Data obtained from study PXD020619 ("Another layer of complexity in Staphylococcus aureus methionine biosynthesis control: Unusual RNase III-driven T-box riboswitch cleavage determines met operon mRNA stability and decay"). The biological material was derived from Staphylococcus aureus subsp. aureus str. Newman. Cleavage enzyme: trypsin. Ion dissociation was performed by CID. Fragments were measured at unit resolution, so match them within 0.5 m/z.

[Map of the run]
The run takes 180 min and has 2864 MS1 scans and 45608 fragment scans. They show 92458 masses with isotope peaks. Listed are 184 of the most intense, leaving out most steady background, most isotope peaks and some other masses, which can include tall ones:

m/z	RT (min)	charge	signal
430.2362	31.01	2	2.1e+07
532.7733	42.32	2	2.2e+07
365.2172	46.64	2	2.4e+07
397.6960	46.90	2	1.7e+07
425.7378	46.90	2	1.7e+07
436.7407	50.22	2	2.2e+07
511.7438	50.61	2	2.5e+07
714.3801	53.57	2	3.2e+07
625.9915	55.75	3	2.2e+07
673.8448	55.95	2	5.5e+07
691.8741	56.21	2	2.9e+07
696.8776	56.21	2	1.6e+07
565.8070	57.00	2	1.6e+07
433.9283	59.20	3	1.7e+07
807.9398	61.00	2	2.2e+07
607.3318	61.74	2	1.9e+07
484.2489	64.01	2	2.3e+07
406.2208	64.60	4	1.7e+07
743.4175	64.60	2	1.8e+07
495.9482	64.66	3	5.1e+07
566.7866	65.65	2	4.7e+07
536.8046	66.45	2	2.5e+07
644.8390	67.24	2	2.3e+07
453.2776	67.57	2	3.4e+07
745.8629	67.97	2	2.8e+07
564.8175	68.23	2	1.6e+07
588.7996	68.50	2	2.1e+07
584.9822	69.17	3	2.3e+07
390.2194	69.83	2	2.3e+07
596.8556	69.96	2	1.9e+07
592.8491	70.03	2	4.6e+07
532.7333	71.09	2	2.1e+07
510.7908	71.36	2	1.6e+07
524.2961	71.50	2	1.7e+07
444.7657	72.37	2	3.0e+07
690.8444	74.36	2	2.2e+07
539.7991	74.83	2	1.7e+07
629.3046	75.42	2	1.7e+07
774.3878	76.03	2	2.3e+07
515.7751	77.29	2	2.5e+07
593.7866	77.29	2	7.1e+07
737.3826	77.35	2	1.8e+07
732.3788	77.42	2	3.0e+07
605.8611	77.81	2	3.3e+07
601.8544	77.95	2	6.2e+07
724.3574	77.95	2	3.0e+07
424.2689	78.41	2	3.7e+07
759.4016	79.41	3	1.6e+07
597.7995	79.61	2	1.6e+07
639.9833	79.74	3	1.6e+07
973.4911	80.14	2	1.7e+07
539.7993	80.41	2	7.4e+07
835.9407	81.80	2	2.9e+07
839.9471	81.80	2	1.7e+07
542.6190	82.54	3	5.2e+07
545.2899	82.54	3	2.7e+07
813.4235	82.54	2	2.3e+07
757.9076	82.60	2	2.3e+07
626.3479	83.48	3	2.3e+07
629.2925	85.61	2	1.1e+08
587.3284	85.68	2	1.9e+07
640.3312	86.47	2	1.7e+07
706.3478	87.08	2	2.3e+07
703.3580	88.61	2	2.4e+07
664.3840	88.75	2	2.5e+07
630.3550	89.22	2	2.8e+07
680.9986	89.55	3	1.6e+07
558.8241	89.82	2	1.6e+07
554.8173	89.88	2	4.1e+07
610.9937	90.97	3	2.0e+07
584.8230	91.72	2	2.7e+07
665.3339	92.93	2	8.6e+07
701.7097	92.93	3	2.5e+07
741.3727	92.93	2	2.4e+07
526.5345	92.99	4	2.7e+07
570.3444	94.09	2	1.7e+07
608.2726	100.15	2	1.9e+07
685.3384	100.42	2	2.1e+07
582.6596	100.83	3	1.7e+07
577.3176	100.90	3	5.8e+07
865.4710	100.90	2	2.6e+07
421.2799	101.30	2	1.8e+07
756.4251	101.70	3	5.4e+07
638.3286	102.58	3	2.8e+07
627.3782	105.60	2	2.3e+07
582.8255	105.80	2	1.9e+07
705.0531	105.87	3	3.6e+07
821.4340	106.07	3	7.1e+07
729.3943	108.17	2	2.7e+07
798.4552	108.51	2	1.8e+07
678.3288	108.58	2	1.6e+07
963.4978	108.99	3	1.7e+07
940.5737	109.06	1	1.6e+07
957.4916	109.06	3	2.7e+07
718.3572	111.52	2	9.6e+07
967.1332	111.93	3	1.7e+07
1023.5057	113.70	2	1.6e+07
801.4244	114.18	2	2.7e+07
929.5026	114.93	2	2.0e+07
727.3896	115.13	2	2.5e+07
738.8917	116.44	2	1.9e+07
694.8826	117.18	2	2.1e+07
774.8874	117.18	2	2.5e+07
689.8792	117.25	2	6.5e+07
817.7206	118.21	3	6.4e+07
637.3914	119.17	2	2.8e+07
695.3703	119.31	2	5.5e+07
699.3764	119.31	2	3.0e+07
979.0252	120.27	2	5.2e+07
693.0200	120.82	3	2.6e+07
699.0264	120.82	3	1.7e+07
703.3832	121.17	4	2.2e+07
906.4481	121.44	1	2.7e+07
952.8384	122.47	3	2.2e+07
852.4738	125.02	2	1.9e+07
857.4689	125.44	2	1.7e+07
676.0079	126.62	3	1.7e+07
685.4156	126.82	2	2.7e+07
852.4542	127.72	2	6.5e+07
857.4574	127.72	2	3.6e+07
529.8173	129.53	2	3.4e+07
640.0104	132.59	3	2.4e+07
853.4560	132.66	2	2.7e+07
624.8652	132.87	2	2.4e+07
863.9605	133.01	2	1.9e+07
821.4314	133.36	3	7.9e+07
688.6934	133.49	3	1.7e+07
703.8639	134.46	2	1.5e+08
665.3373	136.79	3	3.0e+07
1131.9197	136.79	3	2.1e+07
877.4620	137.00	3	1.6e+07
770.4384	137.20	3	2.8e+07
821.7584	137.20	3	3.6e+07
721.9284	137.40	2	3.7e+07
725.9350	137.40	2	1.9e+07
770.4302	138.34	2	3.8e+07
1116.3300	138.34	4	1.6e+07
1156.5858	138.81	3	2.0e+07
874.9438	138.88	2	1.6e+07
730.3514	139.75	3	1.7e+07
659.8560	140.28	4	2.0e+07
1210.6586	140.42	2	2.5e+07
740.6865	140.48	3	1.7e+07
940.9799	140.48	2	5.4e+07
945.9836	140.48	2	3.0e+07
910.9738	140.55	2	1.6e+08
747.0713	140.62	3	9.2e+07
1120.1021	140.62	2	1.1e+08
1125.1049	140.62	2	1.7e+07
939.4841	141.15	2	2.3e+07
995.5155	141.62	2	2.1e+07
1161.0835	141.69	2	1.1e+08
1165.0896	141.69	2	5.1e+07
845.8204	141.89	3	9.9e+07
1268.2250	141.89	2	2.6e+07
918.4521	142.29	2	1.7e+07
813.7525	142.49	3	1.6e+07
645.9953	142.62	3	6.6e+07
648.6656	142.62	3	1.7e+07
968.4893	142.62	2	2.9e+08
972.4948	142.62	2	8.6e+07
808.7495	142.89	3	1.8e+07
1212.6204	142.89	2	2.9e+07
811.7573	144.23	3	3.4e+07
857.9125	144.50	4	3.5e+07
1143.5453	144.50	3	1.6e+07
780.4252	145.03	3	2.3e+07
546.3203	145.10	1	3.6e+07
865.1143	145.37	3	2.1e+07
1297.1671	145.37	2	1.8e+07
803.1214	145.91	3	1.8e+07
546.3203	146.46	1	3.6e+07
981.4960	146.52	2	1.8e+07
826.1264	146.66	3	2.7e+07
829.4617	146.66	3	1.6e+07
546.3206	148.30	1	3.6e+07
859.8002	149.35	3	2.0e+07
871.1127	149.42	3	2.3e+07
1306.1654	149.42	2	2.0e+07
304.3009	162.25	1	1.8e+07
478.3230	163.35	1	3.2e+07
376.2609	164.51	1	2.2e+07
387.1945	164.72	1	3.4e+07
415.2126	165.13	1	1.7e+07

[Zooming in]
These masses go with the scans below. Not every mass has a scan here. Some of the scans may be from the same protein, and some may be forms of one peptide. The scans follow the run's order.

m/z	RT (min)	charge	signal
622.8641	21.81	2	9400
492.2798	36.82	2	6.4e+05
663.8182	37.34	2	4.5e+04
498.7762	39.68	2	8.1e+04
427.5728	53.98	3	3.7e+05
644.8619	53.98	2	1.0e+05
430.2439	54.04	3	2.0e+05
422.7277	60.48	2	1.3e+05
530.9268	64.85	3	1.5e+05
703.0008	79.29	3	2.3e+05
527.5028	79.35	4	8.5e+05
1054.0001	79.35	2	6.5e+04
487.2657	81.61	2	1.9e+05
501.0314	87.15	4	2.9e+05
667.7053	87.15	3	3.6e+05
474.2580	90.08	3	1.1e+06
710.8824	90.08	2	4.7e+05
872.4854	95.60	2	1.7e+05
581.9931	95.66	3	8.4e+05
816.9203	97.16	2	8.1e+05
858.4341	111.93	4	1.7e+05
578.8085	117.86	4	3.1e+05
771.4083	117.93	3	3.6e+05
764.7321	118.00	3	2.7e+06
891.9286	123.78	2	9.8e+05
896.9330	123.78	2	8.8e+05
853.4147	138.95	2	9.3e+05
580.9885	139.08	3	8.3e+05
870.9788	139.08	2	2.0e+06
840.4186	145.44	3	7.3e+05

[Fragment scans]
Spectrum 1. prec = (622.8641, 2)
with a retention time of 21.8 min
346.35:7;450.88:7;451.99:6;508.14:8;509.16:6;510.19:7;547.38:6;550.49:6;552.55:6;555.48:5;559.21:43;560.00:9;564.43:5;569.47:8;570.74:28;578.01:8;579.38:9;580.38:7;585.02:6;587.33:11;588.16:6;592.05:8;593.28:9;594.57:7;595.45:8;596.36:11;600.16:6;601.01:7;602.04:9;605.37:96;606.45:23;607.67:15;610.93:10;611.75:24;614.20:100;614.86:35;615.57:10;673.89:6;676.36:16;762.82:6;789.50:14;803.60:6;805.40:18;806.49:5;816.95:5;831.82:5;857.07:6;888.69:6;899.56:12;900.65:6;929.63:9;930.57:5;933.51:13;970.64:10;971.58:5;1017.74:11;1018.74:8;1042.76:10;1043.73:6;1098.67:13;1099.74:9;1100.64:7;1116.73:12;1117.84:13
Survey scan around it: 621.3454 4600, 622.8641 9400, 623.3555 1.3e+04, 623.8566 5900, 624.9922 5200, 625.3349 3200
Ions assigned: 346.35 y3 | 676.36 y6 | 789.50 y7 | 888.69 y8 | 1017.74 y9 | 1116.73 y10 | 559.21 y10^2+ | 569.47 b5 | 899.56 b8 | 970.64 b9 | 1098.67 b10 | 614.20 precursor-18^2+ | 900.65 b8 13C | 971.58 b9 13C | 1018.74 y9 13C | 1099.74 b10 13C
Candidates:
#1 KVEVINTDAKK | very strong

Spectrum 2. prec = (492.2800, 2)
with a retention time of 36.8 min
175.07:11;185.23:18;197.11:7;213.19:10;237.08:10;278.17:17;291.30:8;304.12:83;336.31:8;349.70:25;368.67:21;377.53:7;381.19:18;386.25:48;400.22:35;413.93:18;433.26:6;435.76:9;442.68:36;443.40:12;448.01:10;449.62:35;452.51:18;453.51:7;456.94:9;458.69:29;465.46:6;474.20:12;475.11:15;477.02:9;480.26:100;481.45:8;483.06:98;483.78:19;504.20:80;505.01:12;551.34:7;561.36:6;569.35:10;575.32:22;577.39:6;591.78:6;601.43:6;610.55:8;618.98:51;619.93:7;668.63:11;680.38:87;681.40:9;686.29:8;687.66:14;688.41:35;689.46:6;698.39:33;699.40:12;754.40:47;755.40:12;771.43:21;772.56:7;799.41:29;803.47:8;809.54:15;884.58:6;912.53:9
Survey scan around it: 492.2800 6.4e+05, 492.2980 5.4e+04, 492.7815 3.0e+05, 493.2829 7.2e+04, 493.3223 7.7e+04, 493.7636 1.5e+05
Ions assigned: 185.23 y1 | 480.26 y3 | 291.30 y4^2+ | 680.38 y5 | 884.58 y7 | 442.68 y7^2+ | 304.12 b3 | 504.20 b5 | 799.41 b7 | 400.22 b7^2+ | 771.43 a7 | 483.06 precursor-18^2+ | 481.45 y3 13C | 505.01 b5 13C | 681.40 y5 13C
Candidates:
#1 VFGVTR(+10.01)ER(+10.01) | moderate

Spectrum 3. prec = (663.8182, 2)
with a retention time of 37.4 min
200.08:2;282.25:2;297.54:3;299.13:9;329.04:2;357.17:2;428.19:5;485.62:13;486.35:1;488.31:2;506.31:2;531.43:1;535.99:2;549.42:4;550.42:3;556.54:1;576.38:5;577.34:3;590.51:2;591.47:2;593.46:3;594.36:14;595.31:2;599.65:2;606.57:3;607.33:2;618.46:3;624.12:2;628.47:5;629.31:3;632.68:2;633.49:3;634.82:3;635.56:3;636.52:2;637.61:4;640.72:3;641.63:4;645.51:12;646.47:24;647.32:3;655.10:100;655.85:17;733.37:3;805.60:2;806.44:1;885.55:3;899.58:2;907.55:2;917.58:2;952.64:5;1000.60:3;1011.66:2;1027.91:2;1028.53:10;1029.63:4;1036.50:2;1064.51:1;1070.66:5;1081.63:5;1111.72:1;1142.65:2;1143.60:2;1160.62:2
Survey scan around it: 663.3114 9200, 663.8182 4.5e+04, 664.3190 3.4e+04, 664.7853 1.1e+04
Ions assigned: 299.13 y2 | 428.19 y3 | 594.36 y4 | 485.62 y7^2+ | 357.17 b3 | 618.46 b5 | 733.37 b6 | 1028.53 b8 | 1142.65 b9 | 282.25 y2-17 | 576.38 y4-18 | 1081.63 y8-18 | 1000.60 a8 | 655.10 precursor-18^2+ | 595.31 y4 13C | 1029.63 b8 13C | 1143.60 b9 13C
Candidates:
#1 NIEFNDR(+10.01)ENR(+10.01) | very strong

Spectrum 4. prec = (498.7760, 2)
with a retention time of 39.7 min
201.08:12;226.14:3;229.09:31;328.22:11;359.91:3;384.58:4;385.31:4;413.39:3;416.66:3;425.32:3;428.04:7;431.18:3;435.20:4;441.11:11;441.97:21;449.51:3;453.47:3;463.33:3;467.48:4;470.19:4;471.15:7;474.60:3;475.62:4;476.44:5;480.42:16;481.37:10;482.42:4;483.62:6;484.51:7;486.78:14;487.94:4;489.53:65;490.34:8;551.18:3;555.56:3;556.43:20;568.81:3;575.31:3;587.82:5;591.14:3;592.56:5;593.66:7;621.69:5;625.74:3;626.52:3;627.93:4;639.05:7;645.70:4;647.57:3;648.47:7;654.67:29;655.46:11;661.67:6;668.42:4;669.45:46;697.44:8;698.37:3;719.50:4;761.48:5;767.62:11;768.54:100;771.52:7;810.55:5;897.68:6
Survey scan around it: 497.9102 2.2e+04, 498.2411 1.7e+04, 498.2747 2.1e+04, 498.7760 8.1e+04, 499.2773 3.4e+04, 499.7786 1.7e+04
Ions assigned: 226.14 y2 | 556.43 y5 | 669.45 y6 | 768.54 y7 | 897.68 y8 | 229.09 b2 | 328.22 b3 | 771.52 b7 | 425.32 y4-17 | 201.08 a2 | 489.53 precursor-18^2+
Candidates:
#1 VEVINTDAK(+8.01) | very strong

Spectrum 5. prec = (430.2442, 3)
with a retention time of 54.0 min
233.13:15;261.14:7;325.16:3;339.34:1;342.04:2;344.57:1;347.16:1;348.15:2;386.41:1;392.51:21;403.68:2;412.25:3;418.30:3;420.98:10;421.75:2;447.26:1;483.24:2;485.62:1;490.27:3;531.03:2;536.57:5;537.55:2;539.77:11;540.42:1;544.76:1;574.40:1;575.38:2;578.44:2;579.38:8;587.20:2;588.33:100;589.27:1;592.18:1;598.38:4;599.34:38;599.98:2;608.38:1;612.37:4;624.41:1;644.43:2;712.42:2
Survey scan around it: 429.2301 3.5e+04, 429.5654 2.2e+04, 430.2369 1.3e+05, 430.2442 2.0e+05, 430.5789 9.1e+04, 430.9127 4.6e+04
Ions assigned: 483.24 y4 | 612.37 y5 | 490.27 y8^2+ | 539.77 y9^2+ | 588.33 y10^2+ | 392.51 y10^3+
Candidates:
#1 IPVHMVETINK(+8.01) | very strong

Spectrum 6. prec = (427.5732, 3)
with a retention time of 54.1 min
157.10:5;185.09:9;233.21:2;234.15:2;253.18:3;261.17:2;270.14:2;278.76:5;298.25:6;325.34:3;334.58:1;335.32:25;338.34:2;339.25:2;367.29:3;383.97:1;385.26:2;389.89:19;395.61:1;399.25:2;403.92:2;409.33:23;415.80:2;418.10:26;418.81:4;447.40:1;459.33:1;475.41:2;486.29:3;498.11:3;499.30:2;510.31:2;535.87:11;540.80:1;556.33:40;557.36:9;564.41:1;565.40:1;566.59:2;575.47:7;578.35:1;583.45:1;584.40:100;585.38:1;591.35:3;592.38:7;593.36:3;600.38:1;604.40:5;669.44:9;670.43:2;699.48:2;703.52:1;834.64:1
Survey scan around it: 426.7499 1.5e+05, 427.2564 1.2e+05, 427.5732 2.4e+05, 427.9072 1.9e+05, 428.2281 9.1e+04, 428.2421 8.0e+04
Against scan 5, this peptide measures about 8.01 Da lighter. Moved by the same mass, divided by the ion's charge: scan 5's y4 to 475.41, y5 to 604.40, y8^2+ to 486.29, y9^2+ to 535.87, y10^2+ to 584.40.
Ions assigned: 475.41 y4 | 604.40 y5 | 418.10 y7^2+ | 486.29 y8^2+ | 535.87 y9^2+ | 584.40 y10^2+ | 389.89 y10^3+ | 339.25 b6^2+ | 403.92 b7^2+
Candidates:
#1 IPVHMVETINK | very strong

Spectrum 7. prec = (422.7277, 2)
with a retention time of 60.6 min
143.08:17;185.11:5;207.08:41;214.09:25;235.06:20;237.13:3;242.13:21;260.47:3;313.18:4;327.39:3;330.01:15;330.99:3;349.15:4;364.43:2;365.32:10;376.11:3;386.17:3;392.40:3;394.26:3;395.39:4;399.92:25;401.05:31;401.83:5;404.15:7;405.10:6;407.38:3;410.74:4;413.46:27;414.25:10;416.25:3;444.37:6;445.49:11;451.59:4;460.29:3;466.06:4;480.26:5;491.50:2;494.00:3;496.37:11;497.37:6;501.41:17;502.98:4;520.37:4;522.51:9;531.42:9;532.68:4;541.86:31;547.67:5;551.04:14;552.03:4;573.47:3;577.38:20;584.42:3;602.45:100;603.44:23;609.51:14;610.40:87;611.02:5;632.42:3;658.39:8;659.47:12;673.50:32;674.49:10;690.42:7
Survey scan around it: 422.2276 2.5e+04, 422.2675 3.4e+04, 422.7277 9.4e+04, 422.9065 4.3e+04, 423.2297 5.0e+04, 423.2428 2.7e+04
Ions assigned: 365.32 y3 | 496.37 y4 | 610.40 y5 | 235.06 b2 | 349.15 b3 | 480.26 b4 | 577.38 b5 | 690.42 b6 | 207.08 a2
Candidates:
#1 SFNMPIK(+8.01) | strong

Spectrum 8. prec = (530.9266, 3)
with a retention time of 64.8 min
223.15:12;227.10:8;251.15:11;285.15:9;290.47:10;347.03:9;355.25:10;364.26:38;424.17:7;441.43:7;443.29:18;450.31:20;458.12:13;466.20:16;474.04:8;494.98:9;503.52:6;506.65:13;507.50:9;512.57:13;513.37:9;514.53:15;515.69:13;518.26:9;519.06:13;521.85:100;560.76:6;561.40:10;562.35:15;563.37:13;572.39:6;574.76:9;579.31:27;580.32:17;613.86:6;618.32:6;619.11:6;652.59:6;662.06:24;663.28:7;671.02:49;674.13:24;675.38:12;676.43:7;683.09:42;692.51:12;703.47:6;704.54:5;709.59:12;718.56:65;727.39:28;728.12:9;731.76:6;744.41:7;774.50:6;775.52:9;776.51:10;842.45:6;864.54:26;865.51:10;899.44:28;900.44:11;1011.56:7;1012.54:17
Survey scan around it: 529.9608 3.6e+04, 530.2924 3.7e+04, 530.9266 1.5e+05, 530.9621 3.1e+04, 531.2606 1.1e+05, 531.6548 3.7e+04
Ions assigned: 227.10 y2 | 443.29 y4 | 580.32 y5 | 727.39 y6 | 364.26 y6^2+ | 842.45 y7 | 899.44 y8 | 450.31 y8^2+ | 1012.54 y9 | 613.86 y11^2+ | 671.02 y12^2+ | 251.15 b2 | 466.20 b4 | 579.31 b5 | 290.47 b5^2+ | 692.51 b6 | 347.03 b6^2+ | 864.54 b8 | 1011.56 b9 | 574.76 b10^2+ | 618.32 b11^2+ | 683.09 b12^2+ | 718.56 b13^2+ | 441.43 y8-18^2+ | 662.06 y12-18^2+ | 561.40 b5-18 | 674.13 b12-18^2+ | 709.59 b13-18^2+ | 223.15 a2 | 506.65 b9^2+ or y9^2+ | 562.35 y5-18 or b5-17 | 865.51 b8 13C | 900.44 y8 13C
Candidates:
#1 HINTLIGDFHSEAH | very strong

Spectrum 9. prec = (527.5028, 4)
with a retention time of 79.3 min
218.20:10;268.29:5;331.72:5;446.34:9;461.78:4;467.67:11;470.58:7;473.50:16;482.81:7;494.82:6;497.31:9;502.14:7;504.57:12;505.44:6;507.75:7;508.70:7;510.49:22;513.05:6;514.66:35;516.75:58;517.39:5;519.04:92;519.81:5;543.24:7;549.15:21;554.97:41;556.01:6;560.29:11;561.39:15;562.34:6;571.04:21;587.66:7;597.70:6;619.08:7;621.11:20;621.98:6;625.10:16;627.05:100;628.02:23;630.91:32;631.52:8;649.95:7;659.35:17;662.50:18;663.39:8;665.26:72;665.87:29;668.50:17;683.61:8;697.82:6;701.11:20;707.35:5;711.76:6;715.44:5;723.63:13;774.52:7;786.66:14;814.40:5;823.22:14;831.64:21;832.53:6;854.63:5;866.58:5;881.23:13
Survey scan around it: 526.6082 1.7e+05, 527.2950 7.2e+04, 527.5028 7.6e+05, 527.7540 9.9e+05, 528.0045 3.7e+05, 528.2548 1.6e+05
Ions assigned: 218.20 y2 | 446.34 y4 | 561.39 y5 | 662.50 y6 | 866.58 y8 | 571.04 y10^2+ | 701.11 y12^2+ | 467.67 y12^3+ | 516.75 y13^3+ | 665.26 y17^3+ | 560.29 b5 | 707.35 b6 | 649.95 b11^2+ | 723.63 b12^2+ | 831.64 b14^2+ | 881.23 b15^2+ | 630.91 b16^3+ | 554.97 b14^3+ or y14^3+ | 627.05 y16^3+ or y11^2+ | 562.34 y5 13C | 663.39 y6 13C
Candidates:
#1 NDSKDFFLHHGFTDVEAK | very strong

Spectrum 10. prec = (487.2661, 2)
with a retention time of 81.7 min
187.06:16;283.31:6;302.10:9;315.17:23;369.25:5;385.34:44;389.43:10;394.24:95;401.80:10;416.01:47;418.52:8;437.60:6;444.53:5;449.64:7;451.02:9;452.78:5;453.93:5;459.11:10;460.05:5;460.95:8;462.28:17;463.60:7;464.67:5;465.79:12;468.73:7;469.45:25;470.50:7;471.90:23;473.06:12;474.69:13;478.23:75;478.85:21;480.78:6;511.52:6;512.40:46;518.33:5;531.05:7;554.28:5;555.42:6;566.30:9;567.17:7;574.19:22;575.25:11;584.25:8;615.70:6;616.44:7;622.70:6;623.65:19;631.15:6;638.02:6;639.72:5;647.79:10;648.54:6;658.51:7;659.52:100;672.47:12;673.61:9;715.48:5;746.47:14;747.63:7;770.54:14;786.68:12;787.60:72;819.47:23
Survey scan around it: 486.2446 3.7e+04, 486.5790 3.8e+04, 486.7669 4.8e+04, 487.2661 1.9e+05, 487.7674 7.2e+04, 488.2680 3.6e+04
Ions assigned: 512.40 y4 | 659.52 y5 | 787.60 y6 | 394.24 y6^2+ | 459.11 y7^2+ | 187.06 b2 | 315.17 b3 | 462.28 b4 | 672.47 b6 | 819.47 b7 | 770.54 y6-17 | 478.23 precursor-18^2+
Candidates:
#1 GEQFPIFK(+8.01) | very strong

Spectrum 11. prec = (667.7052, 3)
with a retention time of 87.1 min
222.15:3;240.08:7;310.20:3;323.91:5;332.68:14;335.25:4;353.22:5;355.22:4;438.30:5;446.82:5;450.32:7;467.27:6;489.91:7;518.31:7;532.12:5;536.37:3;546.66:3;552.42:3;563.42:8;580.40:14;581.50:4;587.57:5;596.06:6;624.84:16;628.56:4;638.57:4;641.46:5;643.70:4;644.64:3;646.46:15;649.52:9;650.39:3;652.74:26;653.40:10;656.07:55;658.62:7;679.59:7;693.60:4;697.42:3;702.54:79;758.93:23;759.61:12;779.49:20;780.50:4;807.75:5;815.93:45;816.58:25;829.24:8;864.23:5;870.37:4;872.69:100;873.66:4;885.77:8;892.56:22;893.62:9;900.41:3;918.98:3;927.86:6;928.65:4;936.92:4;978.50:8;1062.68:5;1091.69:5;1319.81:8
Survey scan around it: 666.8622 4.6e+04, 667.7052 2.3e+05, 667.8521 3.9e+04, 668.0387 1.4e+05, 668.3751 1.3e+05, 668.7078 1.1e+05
Ions assigned: 310.20 y2 | 438.30 y3 | 332.68 y5^2+ | 779.49 y6 | 892.56 y7 | 1062.68 y9 | 596.06 y10^2+ | 652.74 y11^2+ | 702.54 y12^2+ | 758.93 y13^2+ | 815.93 y14^2+ | 872.69 y15^2+ | 624.84 y16^3+ | 697.42 b6 | 646.46 y5-18 | 240.08 b2-18 | 353.22 b3-18 | 467.27 b4-18 | 580.40 b5-18 | 978.50 b9-18 | 1091.69 b10-18 | 1319.81 b12-18 | 581.50 b5-18 13C | 780.50 y6 13C | 893.62 y7 13C
Candidates:
#1 EKLNIVNQGLLDPEKYK | very strong

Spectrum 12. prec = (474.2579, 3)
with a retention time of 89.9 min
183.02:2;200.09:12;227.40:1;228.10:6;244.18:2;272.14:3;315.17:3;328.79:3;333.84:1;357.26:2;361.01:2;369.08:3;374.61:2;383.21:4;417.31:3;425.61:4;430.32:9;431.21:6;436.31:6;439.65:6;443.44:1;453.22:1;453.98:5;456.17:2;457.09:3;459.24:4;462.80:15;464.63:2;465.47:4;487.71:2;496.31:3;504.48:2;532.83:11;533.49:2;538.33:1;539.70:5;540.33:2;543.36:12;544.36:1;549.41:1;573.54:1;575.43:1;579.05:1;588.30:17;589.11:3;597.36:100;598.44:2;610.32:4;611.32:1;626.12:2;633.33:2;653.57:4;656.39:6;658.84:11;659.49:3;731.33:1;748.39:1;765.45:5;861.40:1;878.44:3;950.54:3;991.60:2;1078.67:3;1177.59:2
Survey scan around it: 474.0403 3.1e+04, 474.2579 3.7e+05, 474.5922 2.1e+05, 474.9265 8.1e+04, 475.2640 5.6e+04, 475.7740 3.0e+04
Ions assigned: 430.32 y3 | 543.36 y4 | 272.14 y4^2+ | 656.39 y5 | 328.79 y5^2+ | 532.83 y9^2+ | 597.36 y10^2+ | 228.10 b2 | 765.45 b7 | 383.21 b7^2+ | 878.44 b8 | 439.65 b8^2+ | 496.31 b9^2+ | 1177.59 b10 | 653.57 b11^2+ | 588.30 y10-18^2+ | 200.09 a2 | 544.36 y4 13C
Candidates:
#1 NIEGHDVLLWKP | very strong

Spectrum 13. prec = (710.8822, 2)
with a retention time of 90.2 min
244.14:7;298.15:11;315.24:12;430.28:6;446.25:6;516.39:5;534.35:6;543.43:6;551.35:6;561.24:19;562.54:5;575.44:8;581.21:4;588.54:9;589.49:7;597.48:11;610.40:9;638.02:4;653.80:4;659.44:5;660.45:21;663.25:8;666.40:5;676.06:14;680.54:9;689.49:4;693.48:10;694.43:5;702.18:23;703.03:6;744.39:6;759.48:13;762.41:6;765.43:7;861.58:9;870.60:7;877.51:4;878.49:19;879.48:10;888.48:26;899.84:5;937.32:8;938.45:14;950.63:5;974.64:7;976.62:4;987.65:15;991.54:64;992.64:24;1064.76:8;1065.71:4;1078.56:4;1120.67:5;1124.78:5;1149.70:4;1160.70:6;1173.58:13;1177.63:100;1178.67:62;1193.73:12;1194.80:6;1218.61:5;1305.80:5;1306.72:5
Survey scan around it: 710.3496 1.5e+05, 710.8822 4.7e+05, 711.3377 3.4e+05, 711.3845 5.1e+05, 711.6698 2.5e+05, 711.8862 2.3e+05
Same neutral mass as scan 12, at another charge and at about the same time. The peaks in common include scan 12's b7, b8, b10, y3, y4 and y10^2+.
Ions assigned: 244.14 y2 | 430.28 y3 | 543.43 y4 | 870.60 y7 | 1064.76 y9 | 1193.73 y10 | 597.48 y10^2+ | 551.35 b5 | 666.40 b6 | 765.43 b7 | 878.49 b8 | 991.54 b9 | 1177.63 b10 | 1305.80 b11 | 588.54 y10-18^2+ | 534.35 b5-17 | 861.58 b8-17 | 974.64 b9-17 | 1160.70 b10-17 | 1149.70 a10 | 702.18 precursor-18^2+ | 879.48 b8 13C | 992.64 b9 13C | 1065.71 y9 13C | 1178.67 b10 13C | 1194.80 y10 13C
Candidates:
#1 NIEGHDVLLWKP | very strong

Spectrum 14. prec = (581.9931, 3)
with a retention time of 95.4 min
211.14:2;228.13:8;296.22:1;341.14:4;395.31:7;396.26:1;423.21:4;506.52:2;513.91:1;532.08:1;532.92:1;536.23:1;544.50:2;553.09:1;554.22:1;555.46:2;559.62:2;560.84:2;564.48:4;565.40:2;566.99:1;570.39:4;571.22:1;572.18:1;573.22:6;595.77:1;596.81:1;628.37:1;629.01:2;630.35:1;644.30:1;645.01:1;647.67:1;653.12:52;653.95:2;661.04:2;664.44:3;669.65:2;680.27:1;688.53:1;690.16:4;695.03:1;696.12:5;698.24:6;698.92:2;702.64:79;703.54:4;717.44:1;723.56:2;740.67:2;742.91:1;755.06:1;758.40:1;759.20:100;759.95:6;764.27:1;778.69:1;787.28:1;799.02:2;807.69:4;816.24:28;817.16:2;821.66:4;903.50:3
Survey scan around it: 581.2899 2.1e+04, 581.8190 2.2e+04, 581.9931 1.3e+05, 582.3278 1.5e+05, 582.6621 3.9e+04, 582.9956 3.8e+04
Relative to scan 11, this peptide measures about 257.14 Da lighter. Shared peaks include scan 11's y11^2+, y12^2+, y13^2+ and y14^2+.
Ions assigned: 653.12 y11^2+ | 702.64 y12^2+ | 759.20 y13^2+ | 816.24 y14^2+ | 544.50 y14^3+ | 228.13 b2 | 341.14 b3 | 211.14 b2-17 | 423.21 b4-17
Candidates:
#1 LNIVNQGLLDPEKYK | very strong

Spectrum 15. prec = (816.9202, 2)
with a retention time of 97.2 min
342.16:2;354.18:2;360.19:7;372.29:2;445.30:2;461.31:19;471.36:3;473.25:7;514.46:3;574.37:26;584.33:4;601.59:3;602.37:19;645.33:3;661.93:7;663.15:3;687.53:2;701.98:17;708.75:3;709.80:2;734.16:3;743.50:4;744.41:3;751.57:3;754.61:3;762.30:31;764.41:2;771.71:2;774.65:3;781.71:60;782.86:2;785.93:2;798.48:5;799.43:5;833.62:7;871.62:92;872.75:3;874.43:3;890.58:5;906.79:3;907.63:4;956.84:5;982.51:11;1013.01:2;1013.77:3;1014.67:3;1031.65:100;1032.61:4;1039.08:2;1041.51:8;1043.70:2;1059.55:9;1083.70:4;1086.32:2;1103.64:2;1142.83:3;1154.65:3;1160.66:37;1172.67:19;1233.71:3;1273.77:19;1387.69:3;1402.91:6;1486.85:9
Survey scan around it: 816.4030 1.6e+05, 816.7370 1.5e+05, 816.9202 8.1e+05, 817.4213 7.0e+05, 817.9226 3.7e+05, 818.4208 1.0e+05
Ions assigned: 461.31 y4 | 687.53 y6 | 774.65 y7 | 871.62 y8 | 1031.65 y9 | 1160.66 y10 | 1273.77 y11 | 1402.91 y12 | 701.98 y12^2+ | 751.57 y13^2+ | 360.19 b3 | 473.25 b4 | 602.37 b5 | 762.30 b6 | 1059.55 b9 | 1172.67 b10 | 1387.69 b12 | 1486.85 b13 | 342.16 b3-18 | 584.33 b5-18 | 1041.51 b9-18 | 1154.65 b10-18 | 445.30 a4 | 574.37 y5 or a5 | 872.75 y8 13C | 1032.61 y9 13C
Candidates:
#1 MVELEC(+57.02)PSIISQVK | very strong

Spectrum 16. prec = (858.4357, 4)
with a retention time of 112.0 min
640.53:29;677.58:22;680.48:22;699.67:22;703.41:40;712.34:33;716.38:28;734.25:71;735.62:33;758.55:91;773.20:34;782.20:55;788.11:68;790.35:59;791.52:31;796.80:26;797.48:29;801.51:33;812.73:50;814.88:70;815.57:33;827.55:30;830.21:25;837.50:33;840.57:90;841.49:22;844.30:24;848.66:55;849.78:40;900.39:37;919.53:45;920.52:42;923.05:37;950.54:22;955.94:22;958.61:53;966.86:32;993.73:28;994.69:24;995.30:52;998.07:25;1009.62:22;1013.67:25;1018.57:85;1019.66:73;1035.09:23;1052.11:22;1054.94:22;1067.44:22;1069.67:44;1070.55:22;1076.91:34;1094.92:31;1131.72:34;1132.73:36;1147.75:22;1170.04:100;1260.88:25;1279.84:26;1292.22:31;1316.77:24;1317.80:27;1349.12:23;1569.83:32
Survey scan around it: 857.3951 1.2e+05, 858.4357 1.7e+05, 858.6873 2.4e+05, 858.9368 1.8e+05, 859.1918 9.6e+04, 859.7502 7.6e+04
Ions assigned: no assignments
Candidates: no confident match

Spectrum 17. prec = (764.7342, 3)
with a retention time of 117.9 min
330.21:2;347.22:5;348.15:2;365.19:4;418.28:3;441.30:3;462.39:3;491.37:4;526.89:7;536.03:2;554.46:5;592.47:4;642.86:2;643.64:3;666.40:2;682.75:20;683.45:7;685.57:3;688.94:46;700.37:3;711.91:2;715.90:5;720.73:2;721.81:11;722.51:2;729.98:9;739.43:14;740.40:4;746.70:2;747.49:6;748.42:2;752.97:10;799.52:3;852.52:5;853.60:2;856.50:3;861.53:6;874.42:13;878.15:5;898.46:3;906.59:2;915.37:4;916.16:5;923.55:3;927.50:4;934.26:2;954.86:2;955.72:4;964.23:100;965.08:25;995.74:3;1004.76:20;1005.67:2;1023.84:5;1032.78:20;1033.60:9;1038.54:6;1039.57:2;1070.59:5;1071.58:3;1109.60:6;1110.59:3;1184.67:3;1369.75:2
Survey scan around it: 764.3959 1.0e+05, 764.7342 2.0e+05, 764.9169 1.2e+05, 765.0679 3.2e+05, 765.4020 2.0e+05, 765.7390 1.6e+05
Ions assigned: 441.30 y3 | 554.46 y4 | 739.43 y6 | 852.52 y7 | 923.55 y8 | 462.39 y8^2+ | 1038.54 y9 | 1109.60 y10 | 747.49 y14^2+ | 721.81 y20^3+ | 799.52 b7 | 898.46 b8 | 1070.59 b10 | 592.47 b11^2+ | 1369.75 b13 | 685.57 b13^2+ | 1004.76 b19^2+ | 688.94 y13-18^2+ | 740.40 y6 13C | 853.60 y7 13C | 1039.57 y9 13C | 1071.58 b10 13C | 1110.59 y10 13C
Candidates:
#1 ERLSPSEVTAIADALGQLRHE | very strong

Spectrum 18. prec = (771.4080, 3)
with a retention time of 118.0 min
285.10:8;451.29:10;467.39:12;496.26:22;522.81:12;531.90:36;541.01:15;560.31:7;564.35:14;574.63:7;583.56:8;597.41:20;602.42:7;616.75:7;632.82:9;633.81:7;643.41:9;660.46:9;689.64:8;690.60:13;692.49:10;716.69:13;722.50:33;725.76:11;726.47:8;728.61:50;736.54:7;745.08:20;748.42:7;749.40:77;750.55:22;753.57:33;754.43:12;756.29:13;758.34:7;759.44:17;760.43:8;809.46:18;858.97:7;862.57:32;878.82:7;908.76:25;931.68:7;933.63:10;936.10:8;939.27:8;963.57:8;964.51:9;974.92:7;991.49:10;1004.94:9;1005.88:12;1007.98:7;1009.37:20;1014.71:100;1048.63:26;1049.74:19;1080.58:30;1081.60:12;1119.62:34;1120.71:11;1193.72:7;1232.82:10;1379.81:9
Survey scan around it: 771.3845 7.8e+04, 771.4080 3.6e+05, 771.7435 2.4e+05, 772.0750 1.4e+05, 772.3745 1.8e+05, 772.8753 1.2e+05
Ions assigned: 285.10 y2 | 451.29 y3 | 564.35 y4 | 692.49 y5 | 749.40 y6 | 862.57 y7 | 933.63 y8 | 467.39 y8^2+ | 1048.63 y9 | 1119.62 y10 | 560.31 y10^2+ | 1232.82 y11 | 616.75 y11^2+ | 728.61 y20^3+ | 496.26 b4 | 809.46 b7 | 1080.58 b10 | 541.01 b10^2+ | 1193.72 b11 | 597.41 b11^2+ | 632.82 b12^2+ | 1379.81 b13 | 690.60 b13^2+ | 725.76 b14^2+ | 931.68 b18^2+ | 1014.71 b19^2+ | 722.50 b20^3+ | 643.41 y12-18^2+ | 991.49 b9-18 | 531.90 b10-18^2+ | 750.55 y6 13C | 1049.74 y9 13C | 1081.60 b10 13C | 1120.71 y10 13C
Candidates:
#1 ER(+10.01)LSPSEVTAIADALGQLR(+10.01)HE | very strong

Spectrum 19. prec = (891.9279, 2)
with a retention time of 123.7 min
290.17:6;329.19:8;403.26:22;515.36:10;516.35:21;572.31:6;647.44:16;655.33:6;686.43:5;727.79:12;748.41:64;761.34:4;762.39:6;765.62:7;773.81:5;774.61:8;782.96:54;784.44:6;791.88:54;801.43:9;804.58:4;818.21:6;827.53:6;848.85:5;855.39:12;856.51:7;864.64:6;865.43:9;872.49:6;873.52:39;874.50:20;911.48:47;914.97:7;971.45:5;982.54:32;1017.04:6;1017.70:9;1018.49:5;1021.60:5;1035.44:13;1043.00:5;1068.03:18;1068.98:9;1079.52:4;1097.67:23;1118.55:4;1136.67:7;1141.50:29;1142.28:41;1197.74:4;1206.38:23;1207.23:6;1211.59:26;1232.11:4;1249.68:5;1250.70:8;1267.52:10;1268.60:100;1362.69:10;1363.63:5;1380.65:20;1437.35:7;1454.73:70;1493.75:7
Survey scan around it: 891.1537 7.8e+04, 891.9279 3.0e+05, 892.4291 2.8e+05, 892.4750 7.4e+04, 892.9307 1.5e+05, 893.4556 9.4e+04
Ions assigned: 290.17 y2 | 403.26 y3 | 516.35 y4 | 647.44 y5 | 748.41 y6 | 911.48 y7 | 982.54 y8 | 1097.67 y9 | 1211.59 y10 | 1268.60 y11 | 1454.73 y12 | 727.79 y12^2+ | 791.88 y13^2+ | 329.19 b3 | 515.36 b4 | 572.31 b5 | 686.43 b6 | 801.43 b7 | 872.49 b8 | 1035.44 b9 | 1136.67 b10 | 1267.52 b11 | 1380.65 b12 | 1493.75 b13 | 1079.52 y9-18 | 1250.70 y11-18 | 782.96 y13-18^2+ | 784.44 b7-17 | 855.39 b8-17 | 1118.55 b10-18 | 1249.68 b11-18 | 1362.69 b12-18 | 856.51 b8-17 13C
Candidates:
#1 SLQWGNDAYTMILDR | very strong

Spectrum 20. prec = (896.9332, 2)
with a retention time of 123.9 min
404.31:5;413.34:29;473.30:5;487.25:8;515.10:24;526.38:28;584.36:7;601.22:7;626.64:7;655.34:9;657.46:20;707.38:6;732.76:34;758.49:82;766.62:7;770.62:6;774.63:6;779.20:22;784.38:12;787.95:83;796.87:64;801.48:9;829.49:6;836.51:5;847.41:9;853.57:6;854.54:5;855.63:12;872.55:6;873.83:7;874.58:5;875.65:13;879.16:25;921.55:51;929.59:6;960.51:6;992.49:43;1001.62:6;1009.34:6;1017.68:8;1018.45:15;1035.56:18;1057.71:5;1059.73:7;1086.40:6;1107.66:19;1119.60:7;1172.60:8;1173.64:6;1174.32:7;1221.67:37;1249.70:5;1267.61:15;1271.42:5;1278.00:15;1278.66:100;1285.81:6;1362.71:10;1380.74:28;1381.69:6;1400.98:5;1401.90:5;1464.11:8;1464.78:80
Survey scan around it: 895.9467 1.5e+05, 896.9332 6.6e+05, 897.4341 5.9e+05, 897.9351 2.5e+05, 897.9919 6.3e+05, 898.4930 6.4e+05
Compared with scan 19, the neutral mass is about 10.01 Da heavier. The peaks in common include scan 19's b7, b8, b9, b11 and b12. Shifted by that mass: that scan's y3 to 413.34, y4 to 526.38, y5 to 657.46, y6 to 758.49, y7 to 921.55.
Ions assigned: 413.34 y3 | 526.38 y4 | 657.46 y5 | 758.49 y6 | 921.55 y7 | 992.49 y8 | 1107.66 y9 | 1221.67 y10 | 1278.66 y11 | 1464.78 y12 | 732.76 y12^2+ | 796.87 y13^2+ | 853.57 y14^2+ | 801.48 b7 | 872.55 b8 | 1035.56 b9 | 1267.61 b11 | 1380.74 b12 | 787.95 y13-18^2+ | 784.38 b7-17 | 1018.45 b9-17 | 1119.60 b10-17 | 1249.70 b11-18 | 1362.71 b12-18 | 487.25 a4 | 1381.69 b12 13C
Candidates:
#1 SLQWGNDAYTMILDR(+10.01) | very strong

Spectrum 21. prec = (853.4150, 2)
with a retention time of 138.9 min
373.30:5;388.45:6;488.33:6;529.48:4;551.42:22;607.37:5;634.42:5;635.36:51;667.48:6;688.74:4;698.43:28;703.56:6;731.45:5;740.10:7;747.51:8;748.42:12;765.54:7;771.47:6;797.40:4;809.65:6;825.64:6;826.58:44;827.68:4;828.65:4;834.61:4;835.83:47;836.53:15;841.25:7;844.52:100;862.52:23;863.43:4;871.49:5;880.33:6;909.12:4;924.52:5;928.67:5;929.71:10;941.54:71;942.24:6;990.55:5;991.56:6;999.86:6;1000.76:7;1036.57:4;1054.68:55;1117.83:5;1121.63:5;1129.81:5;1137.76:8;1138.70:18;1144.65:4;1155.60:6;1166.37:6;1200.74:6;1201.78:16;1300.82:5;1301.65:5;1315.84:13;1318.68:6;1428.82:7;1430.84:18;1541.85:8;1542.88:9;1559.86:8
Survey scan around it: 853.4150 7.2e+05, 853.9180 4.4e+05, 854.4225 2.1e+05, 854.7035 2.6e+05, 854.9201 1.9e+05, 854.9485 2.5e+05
Ions assigned: 388.45 y3 | 551.42 y4 | 698.43 y5 | 826.58 y6 | 941.54 y7 | 1054.68 y8 | 1201.78 y9 | 1315.84 y10 | 1430.84 y11 | 765.54 b6 | 1155.60 b9 | 1318.68 b10 | 1559.86 b12 | 924.52 y7-17 | 373.30 b3-18 | 488.33 b4-17 | 634.42 b5-18 | 635.36 b5-17 | 747.51 b6-18 | 748.42 b6-17 | 862.52 b7-18 | 990.55 b8-18 | 991.56 b8-17 | 1137.76 b9-18 | 1138.70 b9-17 | 1300.82 b10-18 | 1428.82 b11-18 | 1541.85 b12-18 | 1542.88 b12-17 | 844.52 precursor-18^2+ | 827.68 y6 13C
Candidates:
#1 QFDNFLDQFYQIK | very strong

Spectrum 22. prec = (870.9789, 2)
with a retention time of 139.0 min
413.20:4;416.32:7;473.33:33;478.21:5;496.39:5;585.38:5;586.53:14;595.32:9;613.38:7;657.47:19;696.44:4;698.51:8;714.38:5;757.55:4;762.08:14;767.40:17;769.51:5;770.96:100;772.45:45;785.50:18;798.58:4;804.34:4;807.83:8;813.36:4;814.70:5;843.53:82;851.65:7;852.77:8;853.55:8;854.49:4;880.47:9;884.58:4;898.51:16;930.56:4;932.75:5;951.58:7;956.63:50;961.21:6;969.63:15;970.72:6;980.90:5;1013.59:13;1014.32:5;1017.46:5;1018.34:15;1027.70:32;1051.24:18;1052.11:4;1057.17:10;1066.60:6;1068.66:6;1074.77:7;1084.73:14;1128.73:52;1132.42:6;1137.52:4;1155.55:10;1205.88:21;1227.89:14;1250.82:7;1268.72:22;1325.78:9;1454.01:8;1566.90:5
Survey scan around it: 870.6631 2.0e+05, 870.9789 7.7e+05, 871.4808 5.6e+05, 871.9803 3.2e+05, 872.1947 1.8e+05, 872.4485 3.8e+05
Ions assigned: 416.32 y3 | 473.33 y4 | 586.53 y5 | 657.47 y6 | 772.45 y7 | 843.53 y8 | 956.63 y9 | 1027.70 y10 | 1128.73 y11 | 1227.89 y12 | 770.96 y15^2+ | 814.70 y16^2+ | 613.38 b6 | 714.38 b7 | 785.50 b8 | 898.51 b9 | 969.63 b10 | 1084.73 b11 | 1155.55 b12 | 1268.72 b13 | 1325.78 b14 | 1566.90 b16 | 762.08 y15-18^2+ | 496.39 b5-18 | 595.32 b6-18 | 696.44 b7-18 | 767.40 b8-18 | 880.47 b9-18 | 951.58 b10-18 | 1066.60 b11-18 | 1250.82 b13-18 | 585.38 a6 | 757.55 a8 | 970.72 b10 13C
Candidates:
#1 LSPSEVTAIADALGQLR | very strong

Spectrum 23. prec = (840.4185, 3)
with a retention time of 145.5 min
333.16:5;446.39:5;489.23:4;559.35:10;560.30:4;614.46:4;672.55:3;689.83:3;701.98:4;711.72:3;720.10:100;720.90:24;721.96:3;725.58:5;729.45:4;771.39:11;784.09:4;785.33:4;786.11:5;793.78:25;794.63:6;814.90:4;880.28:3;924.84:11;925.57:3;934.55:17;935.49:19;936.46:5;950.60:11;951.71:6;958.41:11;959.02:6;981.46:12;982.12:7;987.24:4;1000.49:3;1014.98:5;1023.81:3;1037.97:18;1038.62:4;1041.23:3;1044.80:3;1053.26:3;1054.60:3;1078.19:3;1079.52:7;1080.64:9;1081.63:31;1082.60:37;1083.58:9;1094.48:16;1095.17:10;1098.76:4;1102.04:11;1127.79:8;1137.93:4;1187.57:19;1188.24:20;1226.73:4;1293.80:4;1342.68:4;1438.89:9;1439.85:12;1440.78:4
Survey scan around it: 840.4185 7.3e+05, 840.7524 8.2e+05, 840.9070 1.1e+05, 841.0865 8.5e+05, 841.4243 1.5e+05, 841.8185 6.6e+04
Ions assigned: 333.16 y2 | 446.39 y3 | 559.35 y4 | 672.55 y5 | 950.60 y7 | 1079.52 y8 | 1226.73 y9 | 1438.89 y11 | 720.10 y11^2+ | 793.78 y12^2+ | 771.39 b7 | 934.55 b8 | 1081.63 b9 | 1293.80 b11 | 924.84 b15^2+ | 1037.97 b17^2+ | 1094.48 b18^2+ | 560.30 y4 13C | 951.71 y7 13C
Candidates:
#1 KGDVEEIYFPDFEDYILLWK | very strong

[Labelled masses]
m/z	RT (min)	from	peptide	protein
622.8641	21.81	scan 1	KVEVINTDAKK	Uncharacterized protein (A0A0H3K8I5)
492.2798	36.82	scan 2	VFGVTR(+10.01)ER(+10.01) (uncertain)	sigA, if the peptide is right
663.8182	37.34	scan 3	NIEFNDR(+10.01)ENR(+10.01)	Uncharacterized protein (A0A0H3K6Q0)
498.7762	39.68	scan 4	VEVINTDAK(+8.01)	Uncharacterized protein (A0A0H3K8I5)
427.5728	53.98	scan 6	IPVHMVETINK	sigA
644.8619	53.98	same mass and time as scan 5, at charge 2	IPVHMVETINK(+8.01)	sigA
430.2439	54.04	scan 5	IPVHMVETINK(+8.01)	sigA
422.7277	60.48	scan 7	SFNMPIK(+8.01)	SAV1176 (or a close relative)
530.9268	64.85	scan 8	HINTLIGDFHSEAH	Uncharacterized protein (A0A0H3KER0)
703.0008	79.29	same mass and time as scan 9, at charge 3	NDSKDFFLHHGFTDVEAK	SAV1176 (or a close relative)
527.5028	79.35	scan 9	NDSKDFFLHHGFTDVEAK	SAV1176 (or a close relative)
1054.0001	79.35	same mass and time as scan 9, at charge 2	NDSKDFFLHHGFTDVEAK	SAV1176 (or a close relative)
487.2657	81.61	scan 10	GEQFPIFK(+8.01)	thioredoxin-dependent peroxiredoxin (A0A0H3K9A6)
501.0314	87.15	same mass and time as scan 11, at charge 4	EKLNIVNQGLLDPEKYK	SAV1880
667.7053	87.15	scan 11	EKLNIVNQGLLDPEKYK	SAV1880
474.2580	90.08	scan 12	NIEGHDVLLWKP	SAV1176 (or a close relative)
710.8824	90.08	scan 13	NIEGHDVLLWKP	SAV1176 (or a close relative)
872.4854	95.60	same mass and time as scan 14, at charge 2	LNIVNQGLLDPEKYK	SAV1880
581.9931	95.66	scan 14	LNIVNQGLLDPEKYK	SAV1880
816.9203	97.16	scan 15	MVELEC(+57.02)PSIISQVK	Uncharacterized protein (A0A0H3K8B5)
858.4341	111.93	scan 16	unassigned	-
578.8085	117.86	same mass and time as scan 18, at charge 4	ER(+10.01)LSPSEVTAIADALGQLR(+10.01)HE	a variant or close relative of SAV1880
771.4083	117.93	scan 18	ER(+10.01)LSPSEVTAIADALGQLR(+10.01)HE	a variant or close relative of SAV1880
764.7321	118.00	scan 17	ERLSPSEVTAIADALGQLRHE	a variant or close relative of SAV1880
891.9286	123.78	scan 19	SLQWGNDAYTMILDR	Uncharacterized protein (A0A0H3K9F0)
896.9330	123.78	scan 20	SLQWGNDAYTMILDR(+10.01)	Uncharacterized protein (A0A0H3K9F0)
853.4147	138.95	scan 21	QFDNFLDQFYQIK	Uncharacterized protein (A0A0H3KER0)
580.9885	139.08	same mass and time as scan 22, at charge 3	LSPSEVTAIADALGQLR	SAV1880
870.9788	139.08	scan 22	LSPSEVTAIADALGQLR	SAV1880
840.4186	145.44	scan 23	KGDVEEIYFPDFEDYILLWK	SAV1176 (or a close relative)

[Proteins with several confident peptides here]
- Scans 1 and 4: 2 peptides of Uncharacterized protein (NWMN_1323, A0A0H3K8I5). These scans cover residues 14-24 of its 67 residues.
- Scans 7, 9, 12, 13 and 23: 4 peptides of Uncharacterized N-acetyltransferase SAV1176 (SAV1176, Q931T2). These scans cover residues 65-84, 106-112 and 117-146 of its 148 residues. Each could also come from a close relative.
- Scans 8 and 21: 2 peptides of Uncharacterized protein (NWMN_2250, A0A0H3KER0). These scans cover residues 106-118 and 126-139 of its 139 residues.
- Scans 11, 14, 17, 18 and 22: 4 peptides of UPF0435 protein SAV1880 (SAV1880, Q99T01) or of its close relatives.